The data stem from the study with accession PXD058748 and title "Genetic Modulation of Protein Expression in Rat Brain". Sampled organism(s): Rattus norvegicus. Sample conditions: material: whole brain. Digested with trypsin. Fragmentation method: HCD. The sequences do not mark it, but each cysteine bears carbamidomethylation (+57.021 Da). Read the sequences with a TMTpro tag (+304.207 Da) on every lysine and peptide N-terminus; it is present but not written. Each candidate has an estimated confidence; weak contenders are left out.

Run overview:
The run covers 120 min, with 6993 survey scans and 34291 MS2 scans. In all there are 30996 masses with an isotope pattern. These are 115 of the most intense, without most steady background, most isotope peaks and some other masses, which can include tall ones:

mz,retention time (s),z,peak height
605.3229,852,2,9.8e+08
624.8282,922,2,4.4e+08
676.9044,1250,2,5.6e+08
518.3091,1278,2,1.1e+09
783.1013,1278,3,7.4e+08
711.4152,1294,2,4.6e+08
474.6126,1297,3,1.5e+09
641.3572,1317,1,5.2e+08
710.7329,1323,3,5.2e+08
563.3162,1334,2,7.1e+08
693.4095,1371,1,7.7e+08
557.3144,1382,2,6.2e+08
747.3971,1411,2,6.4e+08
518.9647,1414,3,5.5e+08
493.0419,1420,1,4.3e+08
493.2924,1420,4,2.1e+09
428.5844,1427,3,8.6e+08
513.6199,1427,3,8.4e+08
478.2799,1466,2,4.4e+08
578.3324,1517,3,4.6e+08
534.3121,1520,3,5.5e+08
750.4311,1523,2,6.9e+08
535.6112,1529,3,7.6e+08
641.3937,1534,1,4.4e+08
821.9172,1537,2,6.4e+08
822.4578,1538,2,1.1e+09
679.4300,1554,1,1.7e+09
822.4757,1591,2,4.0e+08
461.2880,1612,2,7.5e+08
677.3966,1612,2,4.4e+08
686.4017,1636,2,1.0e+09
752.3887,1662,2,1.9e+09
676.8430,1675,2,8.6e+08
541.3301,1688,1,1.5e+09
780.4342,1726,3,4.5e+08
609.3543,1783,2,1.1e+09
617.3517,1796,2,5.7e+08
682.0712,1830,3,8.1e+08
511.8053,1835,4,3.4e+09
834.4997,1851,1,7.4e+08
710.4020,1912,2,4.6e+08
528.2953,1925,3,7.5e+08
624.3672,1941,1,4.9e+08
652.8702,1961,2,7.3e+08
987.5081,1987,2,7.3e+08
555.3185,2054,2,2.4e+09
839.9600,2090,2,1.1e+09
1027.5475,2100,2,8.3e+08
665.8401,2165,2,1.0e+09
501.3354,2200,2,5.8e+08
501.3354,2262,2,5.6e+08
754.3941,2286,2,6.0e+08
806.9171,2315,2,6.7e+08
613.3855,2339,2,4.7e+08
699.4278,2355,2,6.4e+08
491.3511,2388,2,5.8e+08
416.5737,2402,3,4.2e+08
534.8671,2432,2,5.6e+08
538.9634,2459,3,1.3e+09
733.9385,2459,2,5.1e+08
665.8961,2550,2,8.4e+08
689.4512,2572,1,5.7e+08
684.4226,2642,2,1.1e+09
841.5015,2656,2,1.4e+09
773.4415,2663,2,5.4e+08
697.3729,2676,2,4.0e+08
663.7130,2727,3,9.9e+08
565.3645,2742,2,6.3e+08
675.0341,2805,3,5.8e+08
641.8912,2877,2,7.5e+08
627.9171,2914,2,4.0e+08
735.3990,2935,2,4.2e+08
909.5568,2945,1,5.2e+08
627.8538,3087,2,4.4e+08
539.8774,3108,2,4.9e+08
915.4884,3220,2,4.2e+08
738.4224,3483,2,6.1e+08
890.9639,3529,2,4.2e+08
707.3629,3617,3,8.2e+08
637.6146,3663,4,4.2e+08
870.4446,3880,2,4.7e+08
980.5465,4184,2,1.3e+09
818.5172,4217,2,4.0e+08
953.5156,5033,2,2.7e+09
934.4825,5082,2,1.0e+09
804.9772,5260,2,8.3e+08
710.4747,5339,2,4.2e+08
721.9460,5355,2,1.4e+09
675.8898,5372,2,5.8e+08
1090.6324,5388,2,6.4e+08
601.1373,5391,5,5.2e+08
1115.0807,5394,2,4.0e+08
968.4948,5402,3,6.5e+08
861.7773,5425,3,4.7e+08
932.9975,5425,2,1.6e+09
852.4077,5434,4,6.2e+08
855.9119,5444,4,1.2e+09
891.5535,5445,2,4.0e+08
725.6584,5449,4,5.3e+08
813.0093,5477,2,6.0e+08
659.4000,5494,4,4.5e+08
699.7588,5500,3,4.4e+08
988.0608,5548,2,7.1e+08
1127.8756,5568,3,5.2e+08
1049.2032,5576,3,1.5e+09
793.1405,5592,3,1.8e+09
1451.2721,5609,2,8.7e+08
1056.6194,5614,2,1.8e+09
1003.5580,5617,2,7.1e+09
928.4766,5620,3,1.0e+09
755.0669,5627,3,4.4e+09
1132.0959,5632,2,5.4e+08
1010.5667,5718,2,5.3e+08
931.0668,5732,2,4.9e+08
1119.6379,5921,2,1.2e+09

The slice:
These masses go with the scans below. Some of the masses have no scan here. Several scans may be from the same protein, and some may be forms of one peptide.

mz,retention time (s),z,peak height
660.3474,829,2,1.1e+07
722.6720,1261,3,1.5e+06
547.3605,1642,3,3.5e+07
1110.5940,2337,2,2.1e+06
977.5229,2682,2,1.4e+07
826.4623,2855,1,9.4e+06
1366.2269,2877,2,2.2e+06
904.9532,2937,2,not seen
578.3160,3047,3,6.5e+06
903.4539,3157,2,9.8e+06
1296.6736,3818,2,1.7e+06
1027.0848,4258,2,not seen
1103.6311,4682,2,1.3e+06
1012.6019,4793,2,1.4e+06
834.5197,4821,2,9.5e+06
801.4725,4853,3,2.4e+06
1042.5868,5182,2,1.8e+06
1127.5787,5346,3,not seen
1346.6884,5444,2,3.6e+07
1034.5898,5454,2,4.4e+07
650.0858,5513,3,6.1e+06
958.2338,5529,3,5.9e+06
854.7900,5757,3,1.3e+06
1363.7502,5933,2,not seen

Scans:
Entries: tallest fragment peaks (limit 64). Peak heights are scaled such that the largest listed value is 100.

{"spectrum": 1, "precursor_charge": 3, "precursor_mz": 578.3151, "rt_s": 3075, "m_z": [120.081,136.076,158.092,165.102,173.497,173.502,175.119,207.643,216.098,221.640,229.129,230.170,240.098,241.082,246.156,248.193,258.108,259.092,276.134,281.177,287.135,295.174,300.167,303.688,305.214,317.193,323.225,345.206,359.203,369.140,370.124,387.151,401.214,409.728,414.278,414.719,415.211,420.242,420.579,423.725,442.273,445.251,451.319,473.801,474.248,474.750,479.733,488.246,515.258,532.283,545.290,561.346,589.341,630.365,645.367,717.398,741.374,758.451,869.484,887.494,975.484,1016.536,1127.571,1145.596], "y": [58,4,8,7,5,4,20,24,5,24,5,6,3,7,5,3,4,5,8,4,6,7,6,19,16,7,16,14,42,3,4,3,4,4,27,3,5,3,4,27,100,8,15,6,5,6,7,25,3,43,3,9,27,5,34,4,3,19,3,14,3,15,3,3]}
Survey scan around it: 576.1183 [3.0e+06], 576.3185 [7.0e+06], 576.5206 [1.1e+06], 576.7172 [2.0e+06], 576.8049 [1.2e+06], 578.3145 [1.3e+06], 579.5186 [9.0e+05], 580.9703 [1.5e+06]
Call: HFQEELLSQAAR
Reliability: high, 99%
Lower-ranked matches: none found
Source protein: Vacuolar protein sorting 13 homolog D (Vps13d, A0A8I6GHP9)
Peak assignments: 442.273 b1; 120.081 imm F; 532.283 y5; 359.203 b3^2+; 645.367 y6; 414.278 a1; 589.341 b2; 423.725 b4^2+; 488.246 b5^2+; 221.640 b1^2+; 175.119 y1; 758.451 y7; 305.214 cleaved tag; 1016.536 y9; 887.494 y8; 561.346 a2; 445.251 y4; 158.092 y1-NH3; 276.134 int FQ; 479.733 b5-NH3^2+; 295.174 b2^2+; 241.082 int EE-H2O; 317.193 y3; 300.167 y3-NH3; 287.135 int SQA; 229.129 y2-NH3; 246.156 y2; 415.211 b4-NH3^2+; 216.098 int SQ; 259.092 int EE; 258.108 int QE; 717.398 b3; 240.098 int QE-H2O; 869.484 y8-H2O; 369.140 int QEE-H2O; 414.719 b4-H2O^2+; 387.151 int QEE; 515.258 y5-NH3; 1127.571 y10-NH3; 975.484 b5

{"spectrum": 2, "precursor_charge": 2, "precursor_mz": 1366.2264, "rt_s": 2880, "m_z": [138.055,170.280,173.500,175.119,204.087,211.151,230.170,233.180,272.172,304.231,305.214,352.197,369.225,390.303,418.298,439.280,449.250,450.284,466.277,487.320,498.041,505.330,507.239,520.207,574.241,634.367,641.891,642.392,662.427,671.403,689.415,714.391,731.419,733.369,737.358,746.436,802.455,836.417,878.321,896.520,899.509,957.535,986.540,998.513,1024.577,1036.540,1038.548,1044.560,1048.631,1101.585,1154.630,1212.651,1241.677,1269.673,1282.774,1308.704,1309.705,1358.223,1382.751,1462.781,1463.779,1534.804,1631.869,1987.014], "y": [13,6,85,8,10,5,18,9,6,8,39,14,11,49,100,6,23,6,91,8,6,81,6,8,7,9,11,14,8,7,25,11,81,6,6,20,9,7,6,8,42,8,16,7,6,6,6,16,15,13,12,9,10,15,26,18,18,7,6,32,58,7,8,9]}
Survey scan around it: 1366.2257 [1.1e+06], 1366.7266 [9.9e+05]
Call: ISPSGPGGSGPAPGPGPASPAPPAPPPR
Reliability: high, 99%
Lower-ranked matches: none found
Source protein: SH3 and multiple ankyrin repeat domains protein 3 (Shank3, Q9JLU4)
Peak assignments: 418.298 b1; 466.277 y4; 731.419 y7; 505.330 b2; 390.303 a1; 899.509 y9; 305.214 cleaved tag; 1462.781 y16; 689.415 b4; 449.250 y4-NH3; 746.436 b5; 1309.705 y14 M+1; 1308.704 y14; 986.540 y10; 1044.560 b9; 1269.673 b12; 352.197 y3-NH3; 1101.585 b10; 1154.630 y12; 369.225 y3; 714.391 y7-NH3; 1241.677 a12; 634.367 y6; 802.455 y8; 957.535 b8; 487.320 b2-H2O; 175.119 y1; 671.403 b4-H2O; 272.172 y2

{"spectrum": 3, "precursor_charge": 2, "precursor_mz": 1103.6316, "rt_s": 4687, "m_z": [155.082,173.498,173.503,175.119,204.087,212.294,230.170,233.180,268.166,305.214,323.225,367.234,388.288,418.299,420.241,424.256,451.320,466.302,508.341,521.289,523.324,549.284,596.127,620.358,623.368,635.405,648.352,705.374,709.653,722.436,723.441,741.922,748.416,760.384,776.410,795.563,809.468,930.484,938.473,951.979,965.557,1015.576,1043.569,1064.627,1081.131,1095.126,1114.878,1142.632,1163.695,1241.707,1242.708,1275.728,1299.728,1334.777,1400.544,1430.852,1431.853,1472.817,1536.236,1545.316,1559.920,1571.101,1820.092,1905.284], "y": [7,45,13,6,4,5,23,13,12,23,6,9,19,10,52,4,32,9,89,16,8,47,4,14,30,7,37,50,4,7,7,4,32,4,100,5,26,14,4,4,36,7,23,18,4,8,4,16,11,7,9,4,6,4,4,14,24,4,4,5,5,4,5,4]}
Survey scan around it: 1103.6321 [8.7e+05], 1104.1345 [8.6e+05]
Call: DEVGAPGIVVGVSVDGK
Reliability: high, 99%
Lower-ranked matches: none found
Source protein: Serine beta-lactamase-like protein LACTB, mitochondrial (Lactb, D3ZFJ6)
Peak assignments: 776.410 b5; 508.341 y2; 420.241 b1; 705.374 b4; 549.284 b2; 648.352 b3; 965.557 y7; 748.416 a5; 451.320 y1; 623.368 y3; 809.468 y5; 1431.853 y12 M+1; 305.214 cleaved tag; 1043.569 b8; 1064.627 y8; 521.289 a2; 1142.632 b9; 1430.852 y12; 930.484 b7; 620.358 a3; 268.166 int PGI; 1163.695 y9; 1242.708 b10 M+1; 367.234 int PGIV; 466.302 int PGIVV; 1095.126 precursor-NH3^2+; 523.324 int PGIVVG; 155.082 int PG; 722.436 y4; 1015.576 a8; 1241.707 b10

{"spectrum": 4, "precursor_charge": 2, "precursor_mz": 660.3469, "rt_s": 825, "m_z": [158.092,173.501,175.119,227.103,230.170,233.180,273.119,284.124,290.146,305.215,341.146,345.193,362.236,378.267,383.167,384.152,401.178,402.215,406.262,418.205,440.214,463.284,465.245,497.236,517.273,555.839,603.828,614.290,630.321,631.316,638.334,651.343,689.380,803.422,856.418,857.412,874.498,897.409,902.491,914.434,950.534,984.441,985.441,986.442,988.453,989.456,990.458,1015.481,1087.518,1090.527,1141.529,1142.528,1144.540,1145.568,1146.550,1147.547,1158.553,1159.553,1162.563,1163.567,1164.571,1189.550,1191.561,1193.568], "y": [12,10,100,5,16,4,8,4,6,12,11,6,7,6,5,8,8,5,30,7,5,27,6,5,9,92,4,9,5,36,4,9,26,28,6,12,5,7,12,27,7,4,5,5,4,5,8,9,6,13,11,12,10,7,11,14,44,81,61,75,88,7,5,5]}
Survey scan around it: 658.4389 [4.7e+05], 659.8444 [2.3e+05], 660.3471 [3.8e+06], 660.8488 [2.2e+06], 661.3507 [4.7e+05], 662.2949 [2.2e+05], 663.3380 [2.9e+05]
Call: TGPENVQDR
Reliability: high, 99%
Lower-ranked matches: none found
Source protein: E3 SUMO-protein ligase RanBP2 (Ranbp2, A0A8I5YC36)
Peak assignments: 175.119 y1; 631.316 y5; 406.262 b1; 803.422 b5; 463.284 b2; 914.434 y8; 689.380 b4; 857.412 y7; 305.215 cleaved tag; 902.491 b6; 158.092 y1-NH3; 341.146 int PEN; 614.290 y5-NH3; 517.273 y4; 651.343 precursor-H2O^2+; 401.178 y3-NH3; 273.119 y2-NH3; 897.409 y8-NH3; 418.205 y3; 1145.568 b8; 290.146 y2; 378.267 a1; 874.498 a6; 440.214 int PENV; 284.124 int GPE

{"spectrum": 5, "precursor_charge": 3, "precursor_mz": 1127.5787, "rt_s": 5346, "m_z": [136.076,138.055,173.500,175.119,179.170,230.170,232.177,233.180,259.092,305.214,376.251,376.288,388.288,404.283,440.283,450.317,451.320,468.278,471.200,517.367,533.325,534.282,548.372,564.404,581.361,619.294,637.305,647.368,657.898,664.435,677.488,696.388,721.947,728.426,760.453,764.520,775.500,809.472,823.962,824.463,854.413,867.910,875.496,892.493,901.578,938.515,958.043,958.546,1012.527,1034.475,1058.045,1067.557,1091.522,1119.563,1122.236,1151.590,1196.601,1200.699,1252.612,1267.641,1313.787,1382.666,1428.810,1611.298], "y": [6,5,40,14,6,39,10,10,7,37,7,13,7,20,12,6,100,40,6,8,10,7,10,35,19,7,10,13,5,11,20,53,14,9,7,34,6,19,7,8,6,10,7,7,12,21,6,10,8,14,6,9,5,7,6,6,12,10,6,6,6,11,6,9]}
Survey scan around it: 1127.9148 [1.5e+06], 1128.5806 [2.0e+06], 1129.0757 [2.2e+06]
Call: YLDLEEEADNTHAFDLGQNHSIIK
Reliability: high, 99%
Lower-ranked matches: none found
Source protein: BAG family molecular chaperone regulator 5 (Bag5, Q5QJC9)
Peak assignments: 451.320 y1; 696.388 b3; 468.278 b1; 305.214 cleaved tag; 564.404 y2; 764.520 y4; 938.515 b5; 677.488 y3; 581.361 b2; 809.472 b4; 1034.475 b15^2+; 440.283 a1; 1196.601 b7; 901.578 y5; 1382.666 b9; 867.910 b12^2+; 1200.699 y8; 1067.557 b6; 824.463 y12^2+ M+1; 892.493 y13^2+; 259.092 int EE; 823.962 y12^2+; 1428.810 y10; 1267.641 b8; 136.076 imm Y; 1313.787 y9; 471.200 int HAFD

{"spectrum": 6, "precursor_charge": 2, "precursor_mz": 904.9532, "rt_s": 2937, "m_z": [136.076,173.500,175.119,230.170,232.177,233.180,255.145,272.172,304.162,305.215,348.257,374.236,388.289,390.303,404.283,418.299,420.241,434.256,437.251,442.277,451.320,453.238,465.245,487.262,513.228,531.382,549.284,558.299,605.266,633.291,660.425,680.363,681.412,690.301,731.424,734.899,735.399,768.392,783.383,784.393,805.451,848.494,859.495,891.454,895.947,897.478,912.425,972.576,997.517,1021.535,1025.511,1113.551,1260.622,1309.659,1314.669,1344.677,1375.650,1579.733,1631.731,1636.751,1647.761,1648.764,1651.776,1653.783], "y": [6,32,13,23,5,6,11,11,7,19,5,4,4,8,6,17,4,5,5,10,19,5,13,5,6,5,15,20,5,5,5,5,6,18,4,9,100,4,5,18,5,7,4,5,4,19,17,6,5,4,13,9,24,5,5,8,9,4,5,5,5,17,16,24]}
Call: EDFSELPEAGASPR
Reliability: high, 99%
Lower-ranked matches: none found
Source protein: Calmodulin-binding transcription activator 2 (Camta2, A6HG91)
Peak assignments: 1260.622 y12; 558.299 y6; 305.215 cleaved tag; 897.478 y9; 784.393 y8; 912.425 b5; 549.284 b2; 1025.511 b6; 175.119 y1; 272.172 y2; 255.145 y2-NH3; 1113.551 y11; 1375.650 y13; 513.228 int PEAGAS; 487.262 y5; 783.383 b4; 997.517 a6; 434.256 b1; 895.947 precursor-H2O^2+

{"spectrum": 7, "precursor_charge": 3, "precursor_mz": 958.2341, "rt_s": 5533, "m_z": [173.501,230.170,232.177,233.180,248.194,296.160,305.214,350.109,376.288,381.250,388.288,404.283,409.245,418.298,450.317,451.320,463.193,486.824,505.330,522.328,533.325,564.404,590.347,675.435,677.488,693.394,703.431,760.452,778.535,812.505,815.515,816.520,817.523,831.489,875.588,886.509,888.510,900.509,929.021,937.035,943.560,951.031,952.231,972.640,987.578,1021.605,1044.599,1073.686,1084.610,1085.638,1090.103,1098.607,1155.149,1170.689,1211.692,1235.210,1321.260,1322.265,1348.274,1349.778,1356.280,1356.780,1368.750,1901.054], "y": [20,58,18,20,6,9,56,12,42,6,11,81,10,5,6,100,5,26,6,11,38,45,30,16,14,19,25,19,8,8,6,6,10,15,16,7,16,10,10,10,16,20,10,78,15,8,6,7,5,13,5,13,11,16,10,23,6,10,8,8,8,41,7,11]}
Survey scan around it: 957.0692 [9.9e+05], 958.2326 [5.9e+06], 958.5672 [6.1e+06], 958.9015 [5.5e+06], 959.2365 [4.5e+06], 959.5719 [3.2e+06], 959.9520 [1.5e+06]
Call: VEGLGAGVGGAGRPFGLTPPTILK
Reliability: high, 99%
Lower-ranked matches: none found
Source protein: SH3 and multiple ankyrin repeat domains protein 3 (Shank3, Q9JLU4)
Peak assignments: 451.320 y1; 404.283 b1; 972.640 y6; 305.214 cleaved tag; 564.404 y2; 376.288 a1; 533.325 b2; 590.347 b3; 486.824 y6^2+; 703.431 b4; 1235.210 y23^2+; 951.031 b18^2+; 760.452 b5; 693.394 b13^2+; 888.510 b7; 875.588 y5; 1170.689 y22^2+; 675.435 a4; 943.560 y16^2+; 831.489 b6; 987.578 b8; 677.488 y3; 1098.607 b21^2+; 1085.638 y20^2+; 1155.149 b22^2+; 1901.054 b18; 522.328 int PPTIL; 1211.692 b23^2+; 900.509 b17^2+; 952.231 precursor-H2O^3+; 409.245 int LTPP; 296.160 int TPP; 778.535 y4; 1021.605 y18^2+; 1368.750 b13-NH3; 1073.686 y7; 505.330 a2; 1044.599 b9; 1090.103 b21-NH3^2+

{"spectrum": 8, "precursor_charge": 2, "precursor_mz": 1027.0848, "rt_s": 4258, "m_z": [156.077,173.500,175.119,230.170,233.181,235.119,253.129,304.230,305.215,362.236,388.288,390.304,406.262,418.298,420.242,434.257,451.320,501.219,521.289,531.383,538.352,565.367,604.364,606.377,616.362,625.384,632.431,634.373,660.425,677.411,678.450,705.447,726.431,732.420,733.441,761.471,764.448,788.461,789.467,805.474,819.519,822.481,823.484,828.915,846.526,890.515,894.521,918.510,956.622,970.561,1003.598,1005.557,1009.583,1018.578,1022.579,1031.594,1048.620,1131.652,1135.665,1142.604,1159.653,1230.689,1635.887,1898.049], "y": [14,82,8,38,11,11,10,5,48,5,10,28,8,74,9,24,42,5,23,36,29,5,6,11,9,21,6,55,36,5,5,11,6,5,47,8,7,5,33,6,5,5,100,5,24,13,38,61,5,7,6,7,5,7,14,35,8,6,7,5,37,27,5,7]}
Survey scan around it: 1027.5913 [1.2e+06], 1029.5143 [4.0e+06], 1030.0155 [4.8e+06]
Call: LLEEEIQAPTSSK
Reliability: high, 99%
Lower-ranked matches: none found
Source protein: RNA polymerase II-associated factor 1 homolog (Paf1, Q4V886)
Peak assignments: 823.484 y5; 418.298 b1; 918.510 b5; 305.215 cleaved tag; 451.320 y1; 894.521 y6; 1159.653 b7; 531.383 b2; 660.425 b3; 1031.594 b6; 789.467 b4; 538.352 y2; 390.304 a1; 1230.689 b8; 625.384 y3; 1022.579 y7; 890.515 a5; 761.471 a4; 1135.665 y8; 1018.578 precursor-NH3^2+; 1005.557 y7-NH3; 1003.598 a6; 805.474 y5-H2O; 632.431 a3; 1131.652 a7; 726.431 y4; 1635.887 y12; 501.219 int LEEE

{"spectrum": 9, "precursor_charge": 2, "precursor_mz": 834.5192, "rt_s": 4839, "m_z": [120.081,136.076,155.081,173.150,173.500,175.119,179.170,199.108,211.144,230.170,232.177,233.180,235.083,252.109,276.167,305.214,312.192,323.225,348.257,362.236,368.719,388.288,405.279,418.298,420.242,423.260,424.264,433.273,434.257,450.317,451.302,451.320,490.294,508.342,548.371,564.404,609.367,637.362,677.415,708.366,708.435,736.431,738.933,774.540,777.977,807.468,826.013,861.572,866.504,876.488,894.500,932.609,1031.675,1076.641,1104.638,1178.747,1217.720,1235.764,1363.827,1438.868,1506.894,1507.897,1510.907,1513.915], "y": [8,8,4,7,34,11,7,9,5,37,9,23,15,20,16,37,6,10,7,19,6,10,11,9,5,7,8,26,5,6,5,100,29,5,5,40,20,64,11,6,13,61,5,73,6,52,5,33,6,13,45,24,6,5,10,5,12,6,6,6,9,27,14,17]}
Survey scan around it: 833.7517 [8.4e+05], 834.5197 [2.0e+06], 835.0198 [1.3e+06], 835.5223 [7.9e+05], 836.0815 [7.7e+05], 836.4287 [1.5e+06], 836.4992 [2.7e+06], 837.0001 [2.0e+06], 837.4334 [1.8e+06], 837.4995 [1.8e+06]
Call: GAGFVASPLLK
Reliability: high, 99%
Lower-ranked matches: none found
Source protein: Arylsulfatase B (Arsb, P50430)
Peak assignments: 451.320 y1; 774.540 y4; 637.362 b4; 736.431 b5; 807.468 b6; 894.500 b7; 564.404 y2; 305.214 cleaved tag; 861.572 y5; 490.294 b3; 433.273 b2; 932.609 y6; 609.367 a4; 362.236 b1; 708.435 a5; 876.488 b7-H2O; 1217.720 b10; 405.279 a2; 1104.638 b9; 120.081 imm F; 866.504 a7; 1235.764 y9; 1031.675 y7; 1076.641 a9; 826.013 precursor-NH3^2+; 211.144 int PL; 1178.747 y8

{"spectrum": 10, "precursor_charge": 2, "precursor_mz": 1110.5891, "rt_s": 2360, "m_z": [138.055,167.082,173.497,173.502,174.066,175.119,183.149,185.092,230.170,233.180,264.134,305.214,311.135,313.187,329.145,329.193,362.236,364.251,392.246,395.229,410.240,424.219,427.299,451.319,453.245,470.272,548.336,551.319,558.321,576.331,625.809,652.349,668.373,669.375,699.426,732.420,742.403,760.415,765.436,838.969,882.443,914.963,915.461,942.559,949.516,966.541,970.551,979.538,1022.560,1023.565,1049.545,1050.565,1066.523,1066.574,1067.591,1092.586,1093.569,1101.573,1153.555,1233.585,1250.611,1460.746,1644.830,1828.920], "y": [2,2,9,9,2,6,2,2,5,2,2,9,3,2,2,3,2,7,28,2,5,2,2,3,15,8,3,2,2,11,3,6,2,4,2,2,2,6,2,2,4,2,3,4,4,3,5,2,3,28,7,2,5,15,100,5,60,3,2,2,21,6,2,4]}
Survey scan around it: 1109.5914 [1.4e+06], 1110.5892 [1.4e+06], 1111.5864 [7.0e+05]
Call: SPSPSPLPSPSPGSGPSAGPR
Reliability: fairly high, 90%
Lower-ranked matches: none found
Source protein: SH3 and multiple ankyrin repeat domains protein 3 (Shank3, Q9JLU4)
Peak assignments: 392.246 b1; 1250.611 y14; 576.331 b3; 305.214 cleaved tag; 364.251 a1; 760.415 b5; 1460.746 y16; 175.119 y1; 970.551 b7; 1066.523 y12; 882.443 y10; 1828.920 y20; 942.559 a7; 1101.573 precursor-H2O^2+; 329.193 y3; 915.461 y20^2+ M+1; 625.809 y14^2+; 548.336 a3; 1644.830 y18; 1153.555 y13; 914.963 y20^2+; 395.229 int PSPL; 185.092 int PS; 558.321 b3-H2O; 742.403 b5-H2O; 732.420 a5; 329.145 int SPGS; 1233.585 y14-NH3; 167.082 int PS-H2O

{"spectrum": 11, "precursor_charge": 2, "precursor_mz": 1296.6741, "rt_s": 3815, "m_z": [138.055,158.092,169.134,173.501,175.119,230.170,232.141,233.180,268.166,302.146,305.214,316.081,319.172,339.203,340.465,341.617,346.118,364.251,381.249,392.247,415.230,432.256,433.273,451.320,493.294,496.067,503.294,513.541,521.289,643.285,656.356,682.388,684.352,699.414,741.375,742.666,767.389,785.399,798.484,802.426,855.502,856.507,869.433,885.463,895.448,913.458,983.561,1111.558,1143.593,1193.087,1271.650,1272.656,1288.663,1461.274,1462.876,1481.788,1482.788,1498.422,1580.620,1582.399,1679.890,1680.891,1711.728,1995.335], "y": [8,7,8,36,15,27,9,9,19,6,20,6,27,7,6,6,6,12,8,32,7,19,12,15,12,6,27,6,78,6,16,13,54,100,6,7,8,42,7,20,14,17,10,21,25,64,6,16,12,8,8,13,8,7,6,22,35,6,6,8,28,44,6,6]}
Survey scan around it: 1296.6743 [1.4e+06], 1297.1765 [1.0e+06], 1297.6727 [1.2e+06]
Call: SEYTQPTPIQCQGVPVALSGR
Reliability: high, 99%
Lower-ranked matches: none found
Source protein: ATP-dependent RNA helicase DDX42 (Ddx42, A0A8I5ZLP6)
Peak assignments: 699.414 y7; 521.289 b2; 913.458 b5; 684.352 b3; 1680.891 y16 M+1; 785.399 b4; 1482.788 y14 M+1; 392.247 b1; 1679.890 y16; 503.294 y5; 319.172 y3; 895.448 b5-H2O; 1481.788 y14; 885.463 a5; 305.214 cleaved tag; 268.166 int PVA; 432.256 y4; 656.356 a3; 1111.558 b7; 175.119 y1; 855.502 y9; 682.388 y7-NH3; 1143.593 y11; 493.294 a2; 364.251 a1; 232.141 y2; 381.249 int PVAL; 767.389 b4-H2O; 1271.650 y12; 339.203 int PIQ; 415.230 y4-NH3; 158.092 y1-NH3; 798.484 y8; 983.561 y10; 346.118 int CQG; 302.146 y3-NH3

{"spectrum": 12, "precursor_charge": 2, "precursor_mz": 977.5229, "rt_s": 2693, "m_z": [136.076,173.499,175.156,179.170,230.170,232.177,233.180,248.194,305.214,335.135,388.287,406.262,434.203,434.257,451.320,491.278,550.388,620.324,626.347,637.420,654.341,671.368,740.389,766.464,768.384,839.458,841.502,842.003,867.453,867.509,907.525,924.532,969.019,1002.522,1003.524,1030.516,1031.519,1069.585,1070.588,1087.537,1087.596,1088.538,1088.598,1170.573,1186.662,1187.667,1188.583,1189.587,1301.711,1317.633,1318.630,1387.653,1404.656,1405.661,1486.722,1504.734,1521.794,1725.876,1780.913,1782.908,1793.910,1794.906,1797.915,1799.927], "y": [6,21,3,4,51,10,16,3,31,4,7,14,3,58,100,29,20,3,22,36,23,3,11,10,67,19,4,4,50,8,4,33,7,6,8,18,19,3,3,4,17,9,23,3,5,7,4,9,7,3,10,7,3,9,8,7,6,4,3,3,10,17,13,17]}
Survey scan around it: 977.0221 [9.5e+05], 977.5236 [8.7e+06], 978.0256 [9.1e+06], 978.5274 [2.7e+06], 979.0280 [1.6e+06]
Call: EGYNVYGTESVK
Reliability: high, 99%
Lower-ranked matches: none found
Source protein: Glutamate receptor 3 (Gria3, P19492)
Peak assignments: 451.320 y1; 768.384 b4; 434.257 b1; 867.453 b5; 637.420 y3; 924.532 y6; 305.214 cleaved tag; 491.278 b2; 1088.598 y7 M+1; 654.341 b3; 626.347 a3; 550.388 y2; 839.458 a5; 1031.519 b6 M+1; 1030.516 b6; 1087.596 y7; 406.262 a1; 740.389 a4; 766.464 y4; 867.509 y5; 1187.667 y8 M+1; 969.019 precursor-NH3^2+; 1002.522 a6; 136.076 imm Y; 1186.662 y8; 335.135 int GYN; 1087.537 b7; 1188.583 b8; 1070.588 y7-H2O M+1; 1404.656 b10; 1170.573 b8-H2O; 434.203 int GYNV; 1317.633 b9; 1069.585 y7-H2O

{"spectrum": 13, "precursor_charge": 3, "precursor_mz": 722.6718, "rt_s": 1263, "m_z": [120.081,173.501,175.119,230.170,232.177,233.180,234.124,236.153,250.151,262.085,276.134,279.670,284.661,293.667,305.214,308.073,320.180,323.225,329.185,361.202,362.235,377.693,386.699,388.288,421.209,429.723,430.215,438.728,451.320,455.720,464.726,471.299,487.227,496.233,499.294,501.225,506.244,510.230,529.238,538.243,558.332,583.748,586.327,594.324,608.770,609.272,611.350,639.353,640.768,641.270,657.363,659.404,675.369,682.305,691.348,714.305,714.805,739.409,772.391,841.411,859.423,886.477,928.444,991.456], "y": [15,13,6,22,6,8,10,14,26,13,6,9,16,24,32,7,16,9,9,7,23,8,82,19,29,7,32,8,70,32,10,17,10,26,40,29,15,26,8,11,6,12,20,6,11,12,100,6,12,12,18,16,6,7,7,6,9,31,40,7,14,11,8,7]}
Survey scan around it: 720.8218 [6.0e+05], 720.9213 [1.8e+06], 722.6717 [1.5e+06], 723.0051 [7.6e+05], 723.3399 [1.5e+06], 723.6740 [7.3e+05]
Call: GHSADSCM[+15.9949]NFQCK
Reliability: high, 99%
Lower-ranked matches: none found
Source protein: SPARC-like protein 1 (Sparcl1, P24054)
Peak assignments: 611.350 y2; 386.699 b5^2+; 451.320 y1; 499.294 b2; 772.391 b5; 305.214 cleaved tag; 430.215 b6^2+; 739.409 y3; 421.209 b6-H2O^2+; 501.225 b7-H2O^2+; 250.151 b2^2+; 510.230 b7^2+; 293.667 b3^2+; 362.235 b1; 586.327 b3; 657.363 b4; 471.299 a2; 320.180 b4-H2O^2+; 284.661 b3-H2O^2+; 120.081 imm F; 859.423 b6; 262.085 int M[+15.9949]N; 583.748 b8^2+; 641.270 b9^2+ M+1; 640.768 b9^2+; 886.477 y4; 714.805 b10^2+ M+1; 329.185 b4^2+; 377.693 b5-H2O^2+; 841.411 b6-H2O; 308.073 int CM[+15.9949]; 558.332 a3; 639.353 b4-H2O; 276.134 int FQ; 594.324 y2-NH3; 714.305 b10^2+

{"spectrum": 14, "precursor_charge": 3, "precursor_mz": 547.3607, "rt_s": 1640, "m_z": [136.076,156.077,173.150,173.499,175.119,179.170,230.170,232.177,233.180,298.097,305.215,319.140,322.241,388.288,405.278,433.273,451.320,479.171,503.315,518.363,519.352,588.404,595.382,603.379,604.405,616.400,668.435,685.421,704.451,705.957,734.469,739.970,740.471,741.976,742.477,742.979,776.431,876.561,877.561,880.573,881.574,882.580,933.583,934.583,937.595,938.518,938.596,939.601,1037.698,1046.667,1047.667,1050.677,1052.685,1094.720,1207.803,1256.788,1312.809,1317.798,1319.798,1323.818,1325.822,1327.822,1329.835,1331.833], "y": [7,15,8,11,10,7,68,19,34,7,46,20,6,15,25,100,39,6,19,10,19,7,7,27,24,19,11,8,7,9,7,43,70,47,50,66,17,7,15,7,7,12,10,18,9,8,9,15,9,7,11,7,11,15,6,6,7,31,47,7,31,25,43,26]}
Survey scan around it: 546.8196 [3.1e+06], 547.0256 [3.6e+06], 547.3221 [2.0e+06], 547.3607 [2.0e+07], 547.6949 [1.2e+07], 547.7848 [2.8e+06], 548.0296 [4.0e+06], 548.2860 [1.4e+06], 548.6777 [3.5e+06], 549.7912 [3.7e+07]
Call: QLGPGKK
Reliability: fairly high, 90%
Lower-ranked matches: none found
Source protein: Excitatory amino acid transporter 2 (Slc1a2, P31596)
Peak assignments: 433.273 b1; 305.215 cleaved tag; 451.320 y1; 603.379 b3; 405.278 a1; 604.405 y6^2+; 519.352 y4^2+; 1094.720 y5; 518.363 a2; 1037.698 y4; 595.382 b6^2+; 1207.803 y6

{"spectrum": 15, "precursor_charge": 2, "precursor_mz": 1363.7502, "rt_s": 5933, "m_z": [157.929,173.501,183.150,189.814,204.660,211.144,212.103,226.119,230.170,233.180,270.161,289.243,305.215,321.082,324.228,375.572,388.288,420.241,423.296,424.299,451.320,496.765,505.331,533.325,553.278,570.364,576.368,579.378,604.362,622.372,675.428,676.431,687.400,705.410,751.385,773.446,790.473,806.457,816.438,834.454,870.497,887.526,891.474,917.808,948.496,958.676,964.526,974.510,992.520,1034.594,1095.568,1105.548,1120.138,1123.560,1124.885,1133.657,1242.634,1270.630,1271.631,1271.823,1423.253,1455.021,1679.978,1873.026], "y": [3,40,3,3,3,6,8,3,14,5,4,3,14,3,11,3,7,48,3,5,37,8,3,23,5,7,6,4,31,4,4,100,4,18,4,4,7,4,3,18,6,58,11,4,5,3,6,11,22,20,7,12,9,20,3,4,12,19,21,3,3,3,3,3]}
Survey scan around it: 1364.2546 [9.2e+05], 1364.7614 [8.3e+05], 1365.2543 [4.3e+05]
Call: DLATEGTMFPLLVFPNPQK
Reliability: high, 99%
Lower-ranked matches: none found
Source protein: Vacuolar protein sorting 13 homolog D (Vps13d, A0A8I6GHP9)
Peak assignments: 676.431 y3; 887.526 y5; 420.241 b1; 451.320 y1; 604.362 b3; 533.325 b2; 992.520 b7; 1271.631 b9 M+1; 1034.594 y6; 1123.560 b8; 1270.630 b9; 705.410 b4; 834.454 b5; 305.215 cleaved tag; 1105.548 b8-H2O; 1242.634 a9; 324.228 int PLL; 891.474 b6; 974.510 b7-H2O; 212.103 int PN; 790.473 y4; 1095.568 a8; 570.364 int PLLVF; 211.144 int PL; 964.526 a7; 576.368 a3; 870.497 y5-NH3; 806.457 a5; 579.378 y2; 687.400 b4-H2O; 773.446 y4-NH3; 1133.657 y7; 505.331 a2; 183.150 int PL-CO; 423.296 int PLLV; 226.119 int PQ; 816.438 b5-H2O

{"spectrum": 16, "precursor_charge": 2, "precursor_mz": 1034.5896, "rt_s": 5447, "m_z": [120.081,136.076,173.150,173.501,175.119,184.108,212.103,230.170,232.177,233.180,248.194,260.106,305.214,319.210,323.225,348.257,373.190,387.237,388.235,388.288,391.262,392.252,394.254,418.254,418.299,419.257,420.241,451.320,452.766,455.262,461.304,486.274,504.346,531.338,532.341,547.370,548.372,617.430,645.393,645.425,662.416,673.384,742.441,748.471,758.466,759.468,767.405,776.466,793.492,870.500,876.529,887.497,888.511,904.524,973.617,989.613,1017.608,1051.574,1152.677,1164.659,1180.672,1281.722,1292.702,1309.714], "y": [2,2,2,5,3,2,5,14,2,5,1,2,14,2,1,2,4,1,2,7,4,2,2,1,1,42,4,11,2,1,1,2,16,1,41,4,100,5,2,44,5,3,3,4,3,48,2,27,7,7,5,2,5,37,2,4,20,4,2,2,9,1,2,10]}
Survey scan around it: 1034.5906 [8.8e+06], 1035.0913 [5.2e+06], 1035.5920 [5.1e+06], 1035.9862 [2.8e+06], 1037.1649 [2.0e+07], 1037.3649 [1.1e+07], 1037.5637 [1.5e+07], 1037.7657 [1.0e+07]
Call: NILMQLYEPNPK
Reliability: high, 99%
Lower-ranked matches: none found
Source protein: SPARC-like protein 1 (Sparcl1, P24054)
Peak assignments: 548.372 y2; 759.468 y4; 645.425 b3; 419.257 b1; 532.341 b2; 904.524 b5; 776.466 b4; 1017.608 b6; 504.346 a2; 305.214 cleaved tag; 451.320 y1; 1309.714 b8; 1180.672 b7; 870.500 y5-H2O; 888.511 y5; 212.103 int PN; 617.430 a3; 876.529 a5; 662.416 y3; 1051.574 y6; 373.190 int LMQ; 391.262 a1; 989.613 a6; 748.471 a4; 742.441 y4-NH3; 1152.677 a7; 260.106 int MQ; 136.076 imm Y; 1164.659 y7; 184.108 int PN-CO; 486.274 int ILMQ; 645.393 y3-NH3; 887.497 b5-NH3; 1281.722 a8

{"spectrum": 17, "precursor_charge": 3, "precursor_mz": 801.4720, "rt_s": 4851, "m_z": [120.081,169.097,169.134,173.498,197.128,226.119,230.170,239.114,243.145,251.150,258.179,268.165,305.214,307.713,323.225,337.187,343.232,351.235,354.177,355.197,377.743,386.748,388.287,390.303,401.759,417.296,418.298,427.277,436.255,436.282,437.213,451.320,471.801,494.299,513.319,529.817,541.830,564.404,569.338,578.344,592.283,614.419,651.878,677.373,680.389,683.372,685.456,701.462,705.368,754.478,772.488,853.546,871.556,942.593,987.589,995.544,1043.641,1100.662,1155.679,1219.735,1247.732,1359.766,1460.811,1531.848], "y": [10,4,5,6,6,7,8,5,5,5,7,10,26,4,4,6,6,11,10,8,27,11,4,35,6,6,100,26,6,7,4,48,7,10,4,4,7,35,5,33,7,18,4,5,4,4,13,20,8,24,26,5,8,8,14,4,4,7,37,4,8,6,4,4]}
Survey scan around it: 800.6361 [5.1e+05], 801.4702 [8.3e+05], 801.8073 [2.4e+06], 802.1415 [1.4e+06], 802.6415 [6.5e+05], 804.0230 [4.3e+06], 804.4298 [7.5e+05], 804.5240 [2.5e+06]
Call: IPVASVATGFPAGQTHLK
Reliability: high, 99%
Lower-ranked matches: none found
Source protein: deoxyribose-phosphate aldolase (Dera, F1M1H0)
Peak assignments: 418.298 b1; 451.320 y1; 1155.679 y8; 564.404 y2; 390.303 a1; 578.344 y8^2+; 772.488 b5; 305.214 cleaved tag; 754.478 b5-H2O; 701.462 y3; 614.419 b3; 987.589 y6; 685.456 b4; 351.235 y3^2+; 494.299 y6^2+; 120.081 imm F; 354.177 int PAGQ; 268.165 int PVA; 1247.732 b10; 355.197 int PVAS; 871.556 b6; 942.593 b7; 592.283 int PAGQTH; 226.119 int PAG; 1100.662 b9; 401.759 y4^2+; 197.128 int PV; 1359.766 y10; 169.134 int PV-CO; 853.546 b6-H2O; 569.338 y8-H2O^2+; 239.114 int TH; 251.150 int HL; 1531.848 y12; 1043.641 b8; 651.878 y9^2+; 169.097 int PA; 529.817 y7^2+; 680.389 y10^2+; 1219.735 a10; 1460.811 y11

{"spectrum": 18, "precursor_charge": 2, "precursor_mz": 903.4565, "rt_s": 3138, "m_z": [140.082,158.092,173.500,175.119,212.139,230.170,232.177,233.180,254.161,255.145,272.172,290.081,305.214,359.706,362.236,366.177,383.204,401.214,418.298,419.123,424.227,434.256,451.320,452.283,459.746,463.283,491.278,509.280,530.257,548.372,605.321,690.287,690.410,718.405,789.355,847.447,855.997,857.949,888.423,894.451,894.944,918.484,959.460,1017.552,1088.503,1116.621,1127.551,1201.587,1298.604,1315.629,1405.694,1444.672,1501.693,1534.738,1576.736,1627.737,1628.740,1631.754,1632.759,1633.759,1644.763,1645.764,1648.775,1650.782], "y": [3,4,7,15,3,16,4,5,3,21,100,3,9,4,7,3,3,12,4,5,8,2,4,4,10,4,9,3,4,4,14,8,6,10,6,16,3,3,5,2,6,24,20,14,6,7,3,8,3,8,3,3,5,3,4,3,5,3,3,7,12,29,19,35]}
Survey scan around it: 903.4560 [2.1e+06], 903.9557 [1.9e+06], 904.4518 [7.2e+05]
Call: GENLEAVVCEEPR
Reliability: high, 99%
Lower-ranked matches: none found
Source protein: CD99 antigen-like protein 2 (Cd99l2, Q8R1R5)
Peak assignments: 272.172 y2; 918.484 b6; 255.145 y2-NH3; 959.460 y8; 847.447 b5; 175.119 y1; 1017.552 b7; 605.321 b3; 401.214 y3; 718.405 b4; 305.214 cleaved tag; 491.278 b2; 690.287 y5; 1315.629 y11; 1201.587 y10; 362.236 b1; 1116.621 b8; 789.355 y6; 894.944 precursor-NH3^2+; 1088.503 y9; 690.410 a4; 888.423 y7; 419.123 int CEE; 463.283 a2; 158.092 y1-NH3; 530.257 y4; 290.081 int CE; 1534.738 b11; 383.204 y3-H2O; 1405.694 b10; 1298.604 y11-NH3; 1444.672 y12; 254.161 y2-H2O; 894.451 precursor-H2O^2+

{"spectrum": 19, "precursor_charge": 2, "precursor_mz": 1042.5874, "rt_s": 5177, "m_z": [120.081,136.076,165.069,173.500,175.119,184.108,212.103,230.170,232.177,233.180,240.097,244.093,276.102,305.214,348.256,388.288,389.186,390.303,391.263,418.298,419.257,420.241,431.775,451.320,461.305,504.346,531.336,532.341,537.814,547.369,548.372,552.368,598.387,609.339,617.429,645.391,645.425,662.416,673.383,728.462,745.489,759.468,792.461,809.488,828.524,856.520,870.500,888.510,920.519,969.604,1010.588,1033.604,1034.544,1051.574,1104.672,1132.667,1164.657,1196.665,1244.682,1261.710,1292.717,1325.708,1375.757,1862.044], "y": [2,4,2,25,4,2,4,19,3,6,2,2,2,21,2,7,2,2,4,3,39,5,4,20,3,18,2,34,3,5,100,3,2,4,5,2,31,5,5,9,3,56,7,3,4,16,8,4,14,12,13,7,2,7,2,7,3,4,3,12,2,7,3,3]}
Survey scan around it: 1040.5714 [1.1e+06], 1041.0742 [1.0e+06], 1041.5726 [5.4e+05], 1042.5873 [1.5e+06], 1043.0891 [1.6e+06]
Compared with scan 16, the neutral mass is about 16.00 Da heavier. The peaks in common include scan 16's b3, y1, y2, y3, y4, y5, y6 and y7. Shifted by that mass: that scan's b4 to 792.461, b5 to 920.519, b6 to 1033.604, b7 to 1196.665, b8 to 1325.708.
Call: NILM[+15.9949]QLYEPNPK
Reliability: high, 99%
Lower-ranked matches: none found
Source protein: SPARC-like protein 1 (Sparcl1, P24054)
Peak assignments: 548.372 y2; 759.468 y4; 419.257 b1; 532.341 b2; 645.425 b3; 305.214 cleaved tag; 451.320 y1; 504.346 a2; 856.520 b5-CH4SO; 920.519 b5; 1010.588 precursor-CH4SO^2+; 1261.710 b8-CH4SO; 969.604 b6-CH4SO; 728.462 b4-CH4SO; 870.500 y5-H2O; 1033.604 b6; 1051.574 y6; 792.461 b4; 1132.667 b7-CH4SO; 1325.708 b8; 662.416 y3; 617.429 a3; 888.510 y5; 212.103 int PN; 1196.665 b7; 136.076 imm Y; 391.263 a1; 1375.757 y9-CH4SO; 1164.657 y7; 1292.717 y8; 276.102 int M[+15.9949]Q; 389.186 int LM[+15.9949]Q; 645.391 y3-NH3; 1034.544 y6-NH3; 184.108 int PN-CO

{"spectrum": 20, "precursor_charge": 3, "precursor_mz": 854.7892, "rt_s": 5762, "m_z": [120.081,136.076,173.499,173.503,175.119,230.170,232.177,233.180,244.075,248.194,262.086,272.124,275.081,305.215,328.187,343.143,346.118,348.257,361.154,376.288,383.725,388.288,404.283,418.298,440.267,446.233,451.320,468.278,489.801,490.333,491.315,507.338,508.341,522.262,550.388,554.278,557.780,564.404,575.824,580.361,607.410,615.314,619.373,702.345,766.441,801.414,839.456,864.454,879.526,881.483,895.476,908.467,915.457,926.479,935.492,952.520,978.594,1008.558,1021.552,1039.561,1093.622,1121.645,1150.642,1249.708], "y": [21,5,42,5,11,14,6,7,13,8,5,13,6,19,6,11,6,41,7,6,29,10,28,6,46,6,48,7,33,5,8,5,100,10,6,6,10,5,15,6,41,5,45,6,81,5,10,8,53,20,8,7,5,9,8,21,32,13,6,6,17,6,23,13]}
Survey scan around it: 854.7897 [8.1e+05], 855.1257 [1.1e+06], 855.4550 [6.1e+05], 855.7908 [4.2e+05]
Call: YM[+15.9949]SVNQAAQQLLEIVQNHR
Reliability: fairly high, 90%
Lower-ranked matches: none found
Source protein: diphthine methyl ester synthase (Dph5, F7F6W5)
Peak assignments: 305.215 cleaved tag; 1008.558 y8; 1249.708 y10; 175.119 y1; 895.476 y7; 468.278 b1; 702.345 b3; 1121.645 y9; 554.278 y4; 801.414 b4; 136.076 imm Y; 615.314 b2; 915.457 b5
Apparently also in the isolation window: VSQFLVDGVCTVANCVGK, charge 3, m/z 854.46; its peaks: 451.320 y1; 491.315 b2; 508.341 y2; 607.410 y3; 619.373 b3; 766.441 b4; 879.526 b5; 881.483 y5; 952.520 y6; 978.594 b6; 1093.622 b7; 1150.642 b8

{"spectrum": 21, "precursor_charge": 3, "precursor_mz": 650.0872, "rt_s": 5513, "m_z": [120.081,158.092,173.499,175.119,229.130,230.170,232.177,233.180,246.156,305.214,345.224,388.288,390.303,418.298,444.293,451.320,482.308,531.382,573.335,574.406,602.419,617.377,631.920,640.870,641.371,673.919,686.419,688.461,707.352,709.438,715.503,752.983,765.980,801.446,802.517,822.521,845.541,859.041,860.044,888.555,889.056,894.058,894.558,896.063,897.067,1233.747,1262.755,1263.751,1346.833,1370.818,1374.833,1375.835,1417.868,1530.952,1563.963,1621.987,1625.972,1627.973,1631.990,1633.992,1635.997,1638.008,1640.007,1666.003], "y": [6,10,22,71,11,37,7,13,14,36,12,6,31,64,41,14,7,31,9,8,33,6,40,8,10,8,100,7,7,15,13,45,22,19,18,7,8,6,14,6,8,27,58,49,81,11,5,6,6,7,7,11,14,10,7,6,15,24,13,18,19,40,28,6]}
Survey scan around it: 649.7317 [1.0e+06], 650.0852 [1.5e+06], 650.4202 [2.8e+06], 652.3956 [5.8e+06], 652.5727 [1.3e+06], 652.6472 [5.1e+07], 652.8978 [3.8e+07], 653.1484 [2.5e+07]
Call: IIAIKDLEVVAR
Reliability: high, 99%
Lower-ranked matches: none found
Source protein: Excitatory amino acid transporter 2 (Slc1a2, P31596)
Peak assignments: 686.419 y6; 175.119 y1; 418.298 b1; 752.983 b8^2+; 444.293 y4; 631.920 b6^2+; 305.214 cleaved tag; 602.419 b3; 390.303 a1; 531.382 b2; 765.980 y11^2+; 801.446 y7; 802.517 b9^2+; 709.438 y10^2+; 246.156 y2; 1417.868 y10; 715.503 b4; 345.224 y3; 1233.747 y8; 229.130 y2-NH3; 1530.952 y11; 158.092 y1-NH3; 573.335 y5; 574.406 b5^2+; 673.919 y9^2+; 688.461 b7^2+; 617.377 y8^2+; 1346.833 y9

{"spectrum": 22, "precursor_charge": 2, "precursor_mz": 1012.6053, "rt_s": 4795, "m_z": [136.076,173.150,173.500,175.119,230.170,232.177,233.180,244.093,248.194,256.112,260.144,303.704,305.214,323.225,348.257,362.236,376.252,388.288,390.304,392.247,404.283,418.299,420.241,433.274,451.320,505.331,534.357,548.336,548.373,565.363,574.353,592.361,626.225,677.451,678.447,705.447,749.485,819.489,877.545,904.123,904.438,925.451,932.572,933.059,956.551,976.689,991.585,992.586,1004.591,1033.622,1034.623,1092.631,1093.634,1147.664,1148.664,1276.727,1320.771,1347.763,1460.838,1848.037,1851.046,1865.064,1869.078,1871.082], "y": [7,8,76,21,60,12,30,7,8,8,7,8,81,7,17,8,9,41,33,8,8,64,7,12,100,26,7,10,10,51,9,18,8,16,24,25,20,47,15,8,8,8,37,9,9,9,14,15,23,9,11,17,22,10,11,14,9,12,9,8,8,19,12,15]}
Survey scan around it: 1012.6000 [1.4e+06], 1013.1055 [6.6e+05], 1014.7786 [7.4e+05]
Call: LSSLNLTNQALNK
Reliability: high, 99%
Lower-ranked matches: none found
Source protein: C2 calcium-dependent domain containing 5 (C2cd5, A0ABK0LND7)
Peak assignments: 451.320 y1; 305.214 cleaved tag; 418.299 b1; 565.363 y2; 819.489 b5; 932.572 b6; 390.304 a1; 505.331 b2; 705.447 b4; 678.447 y3; 1093.634 y7 M+1; 749.485 y4; 592.361 b3; 1092.631 y7; 677.451 a4; 877.545 y5; 992.586 y6 M+1; 991.585 y6; 1034.623 b7 M+1; 1148.664 b8 M+1; 548.336 y2-NH3; 1147.664 b8; 1033.622 b7; 574.353 b3-H2O

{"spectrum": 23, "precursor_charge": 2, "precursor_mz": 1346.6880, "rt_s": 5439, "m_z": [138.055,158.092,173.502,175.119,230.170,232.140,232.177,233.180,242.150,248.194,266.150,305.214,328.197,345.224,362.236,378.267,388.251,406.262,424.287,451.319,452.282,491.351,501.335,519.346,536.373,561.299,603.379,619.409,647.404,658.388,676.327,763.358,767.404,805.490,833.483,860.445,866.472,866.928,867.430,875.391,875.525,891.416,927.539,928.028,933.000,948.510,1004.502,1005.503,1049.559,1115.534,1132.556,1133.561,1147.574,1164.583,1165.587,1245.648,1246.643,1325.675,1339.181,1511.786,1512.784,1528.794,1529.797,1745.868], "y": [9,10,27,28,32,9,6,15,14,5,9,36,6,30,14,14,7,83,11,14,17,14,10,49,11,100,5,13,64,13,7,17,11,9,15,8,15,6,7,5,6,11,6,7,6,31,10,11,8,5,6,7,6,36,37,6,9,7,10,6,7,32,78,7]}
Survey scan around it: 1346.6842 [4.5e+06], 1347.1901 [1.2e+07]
Call: TLQWDTDPSVLQLQSDSELGR
Reliability: high, 99%
Lower-ranked matches: none found
Source protein: Cytoplasmic dynein 1 intermediate chain 1 (Dync1i1, Q63100)
Peak assignments: 561.299 y5; 406.262 b1; 647.404 b3; 519.346 b2; 1165.587 b7 M+1; 305.214 cleaved tag; 1164.583 b7; 1528.794 y14; 948.510 b5; 345.224 y3; 175.119 y1; 763.358 y7; 833.483 b4; 378.267 a1; 242.150 int LQ; 491.351 a2; 619.409 a3; 891.416 y8; 1005.503 y9 M+1; 501.335 b2-H2O; 1004.502 y9; 158.092 y1-NH3; 232.140 y2; 805.490 a4; 1049.559 b6; 1133.561 y10 M+1; 676.327 y6; 1132.556 y10; 328.197 y3-NH3; 1245.648 y11; 1115.534 y10-NH3

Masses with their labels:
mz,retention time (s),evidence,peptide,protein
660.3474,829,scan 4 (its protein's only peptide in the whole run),TGPENVQDR,Ranbp2 (rests on one peptide)
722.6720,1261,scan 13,GHSADSCM[+15.9949]NFQCK,Sparcl1
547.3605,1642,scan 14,QLGPGKK,Slc1a2
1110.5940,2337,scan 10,SPSPSPLPSPSPGSGPSAGPR,Shank3
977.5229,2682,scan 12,EGYNVYGTESVK,Gria3
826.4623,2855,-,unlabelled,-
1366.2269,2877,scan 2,ISPSGPGGSGPAPGPGPASPAPPAPPPR,Shank3
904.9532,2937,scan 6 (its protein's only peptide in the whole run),EDFSELPEAGASPR,Camta2 (rests on one peptide)
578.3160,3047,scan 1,HFQEELLSQAAR,Vps13d
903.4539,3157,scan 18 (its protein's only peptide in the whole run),GENLEAVVCEEPR,Cd99l2 (rests on one peptide)
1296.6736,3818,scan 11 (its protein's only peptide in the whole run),SEYTQPTPIQCQGVPVALSGR,Ddx42 (rests on one peptide)
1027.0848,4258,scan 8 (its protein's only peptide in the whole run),LLEEEIQAPTSSK,Paf1 (rests on one peptide)
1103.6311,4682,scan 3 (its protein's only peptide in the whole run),DEVGAPGIVVGVSVDGK,Lactb (rests on one peptide)
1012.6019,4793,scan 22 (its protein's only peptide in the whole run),LSSLNLTNQALNK,C2cd5 (rests on one peptide)
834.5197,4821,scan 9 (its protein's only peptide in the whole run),GAGFVASPLLK,Arsb (rests on one peptide)
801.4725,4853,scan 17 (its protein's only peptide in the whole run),IPVASVATGFPAGQTHLK,Dera (rests on one peptide)
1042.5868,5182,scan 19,NILM[+15.9949]QLYEPNPK,Sparcl1
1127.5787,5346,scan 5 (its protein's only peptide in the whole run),YLDLEEEADNTHAFDLGQNHSIIK,Bag5 (rests on one peptide)
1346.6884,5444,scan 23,TLQWDTDPSVLQLQSDSELGR,Dync1i1
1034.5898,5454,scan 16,NILMQLYEPNPK,Sparcl1
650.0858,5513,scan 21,IIAIKDLEVVAR,Slc1a2
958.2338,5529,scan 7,VEGLGAGVGGAGRPFGLTPPTILK,Shank3
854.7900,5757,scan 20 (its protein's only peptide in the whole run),YM[+15.9949]SVNQAAQQLLEIVQNHR,Dph5 (rests on one peptide)
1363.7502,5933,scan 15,DLATEGTMFPLLVFPNPQK,Vps13d

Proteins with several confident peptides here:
- Scans 1 and 15: 2 peptides of Vacuolar protein sorting 13 homolog D (Vps13d, A0A8I6GHP9). These scans cover residues 560-578 and 4054-4065 of its 4390 residues.
- Scans 2, 7 and 10: 3 peptides of SH3 and multiple ankyrin repeat domains protein 3 (Shank3, Q9JLU4). These scans cover residues 433-460, 1597-1620 and 1646-1666 of its 1740 residues.
- Scans 13, 16 and 19: 2 peptides of SPARC-like protein 1 (Sparcl1, P24054). These scans cover residues 397-409 and 503-514 of its 634 residues.
- Scans 14 and 21: 2 peptides of Excitatory amino acid transporter 2 (Slc1a2, P31596). These scans cover residues 152-158 and 299-310 of its 573 residues.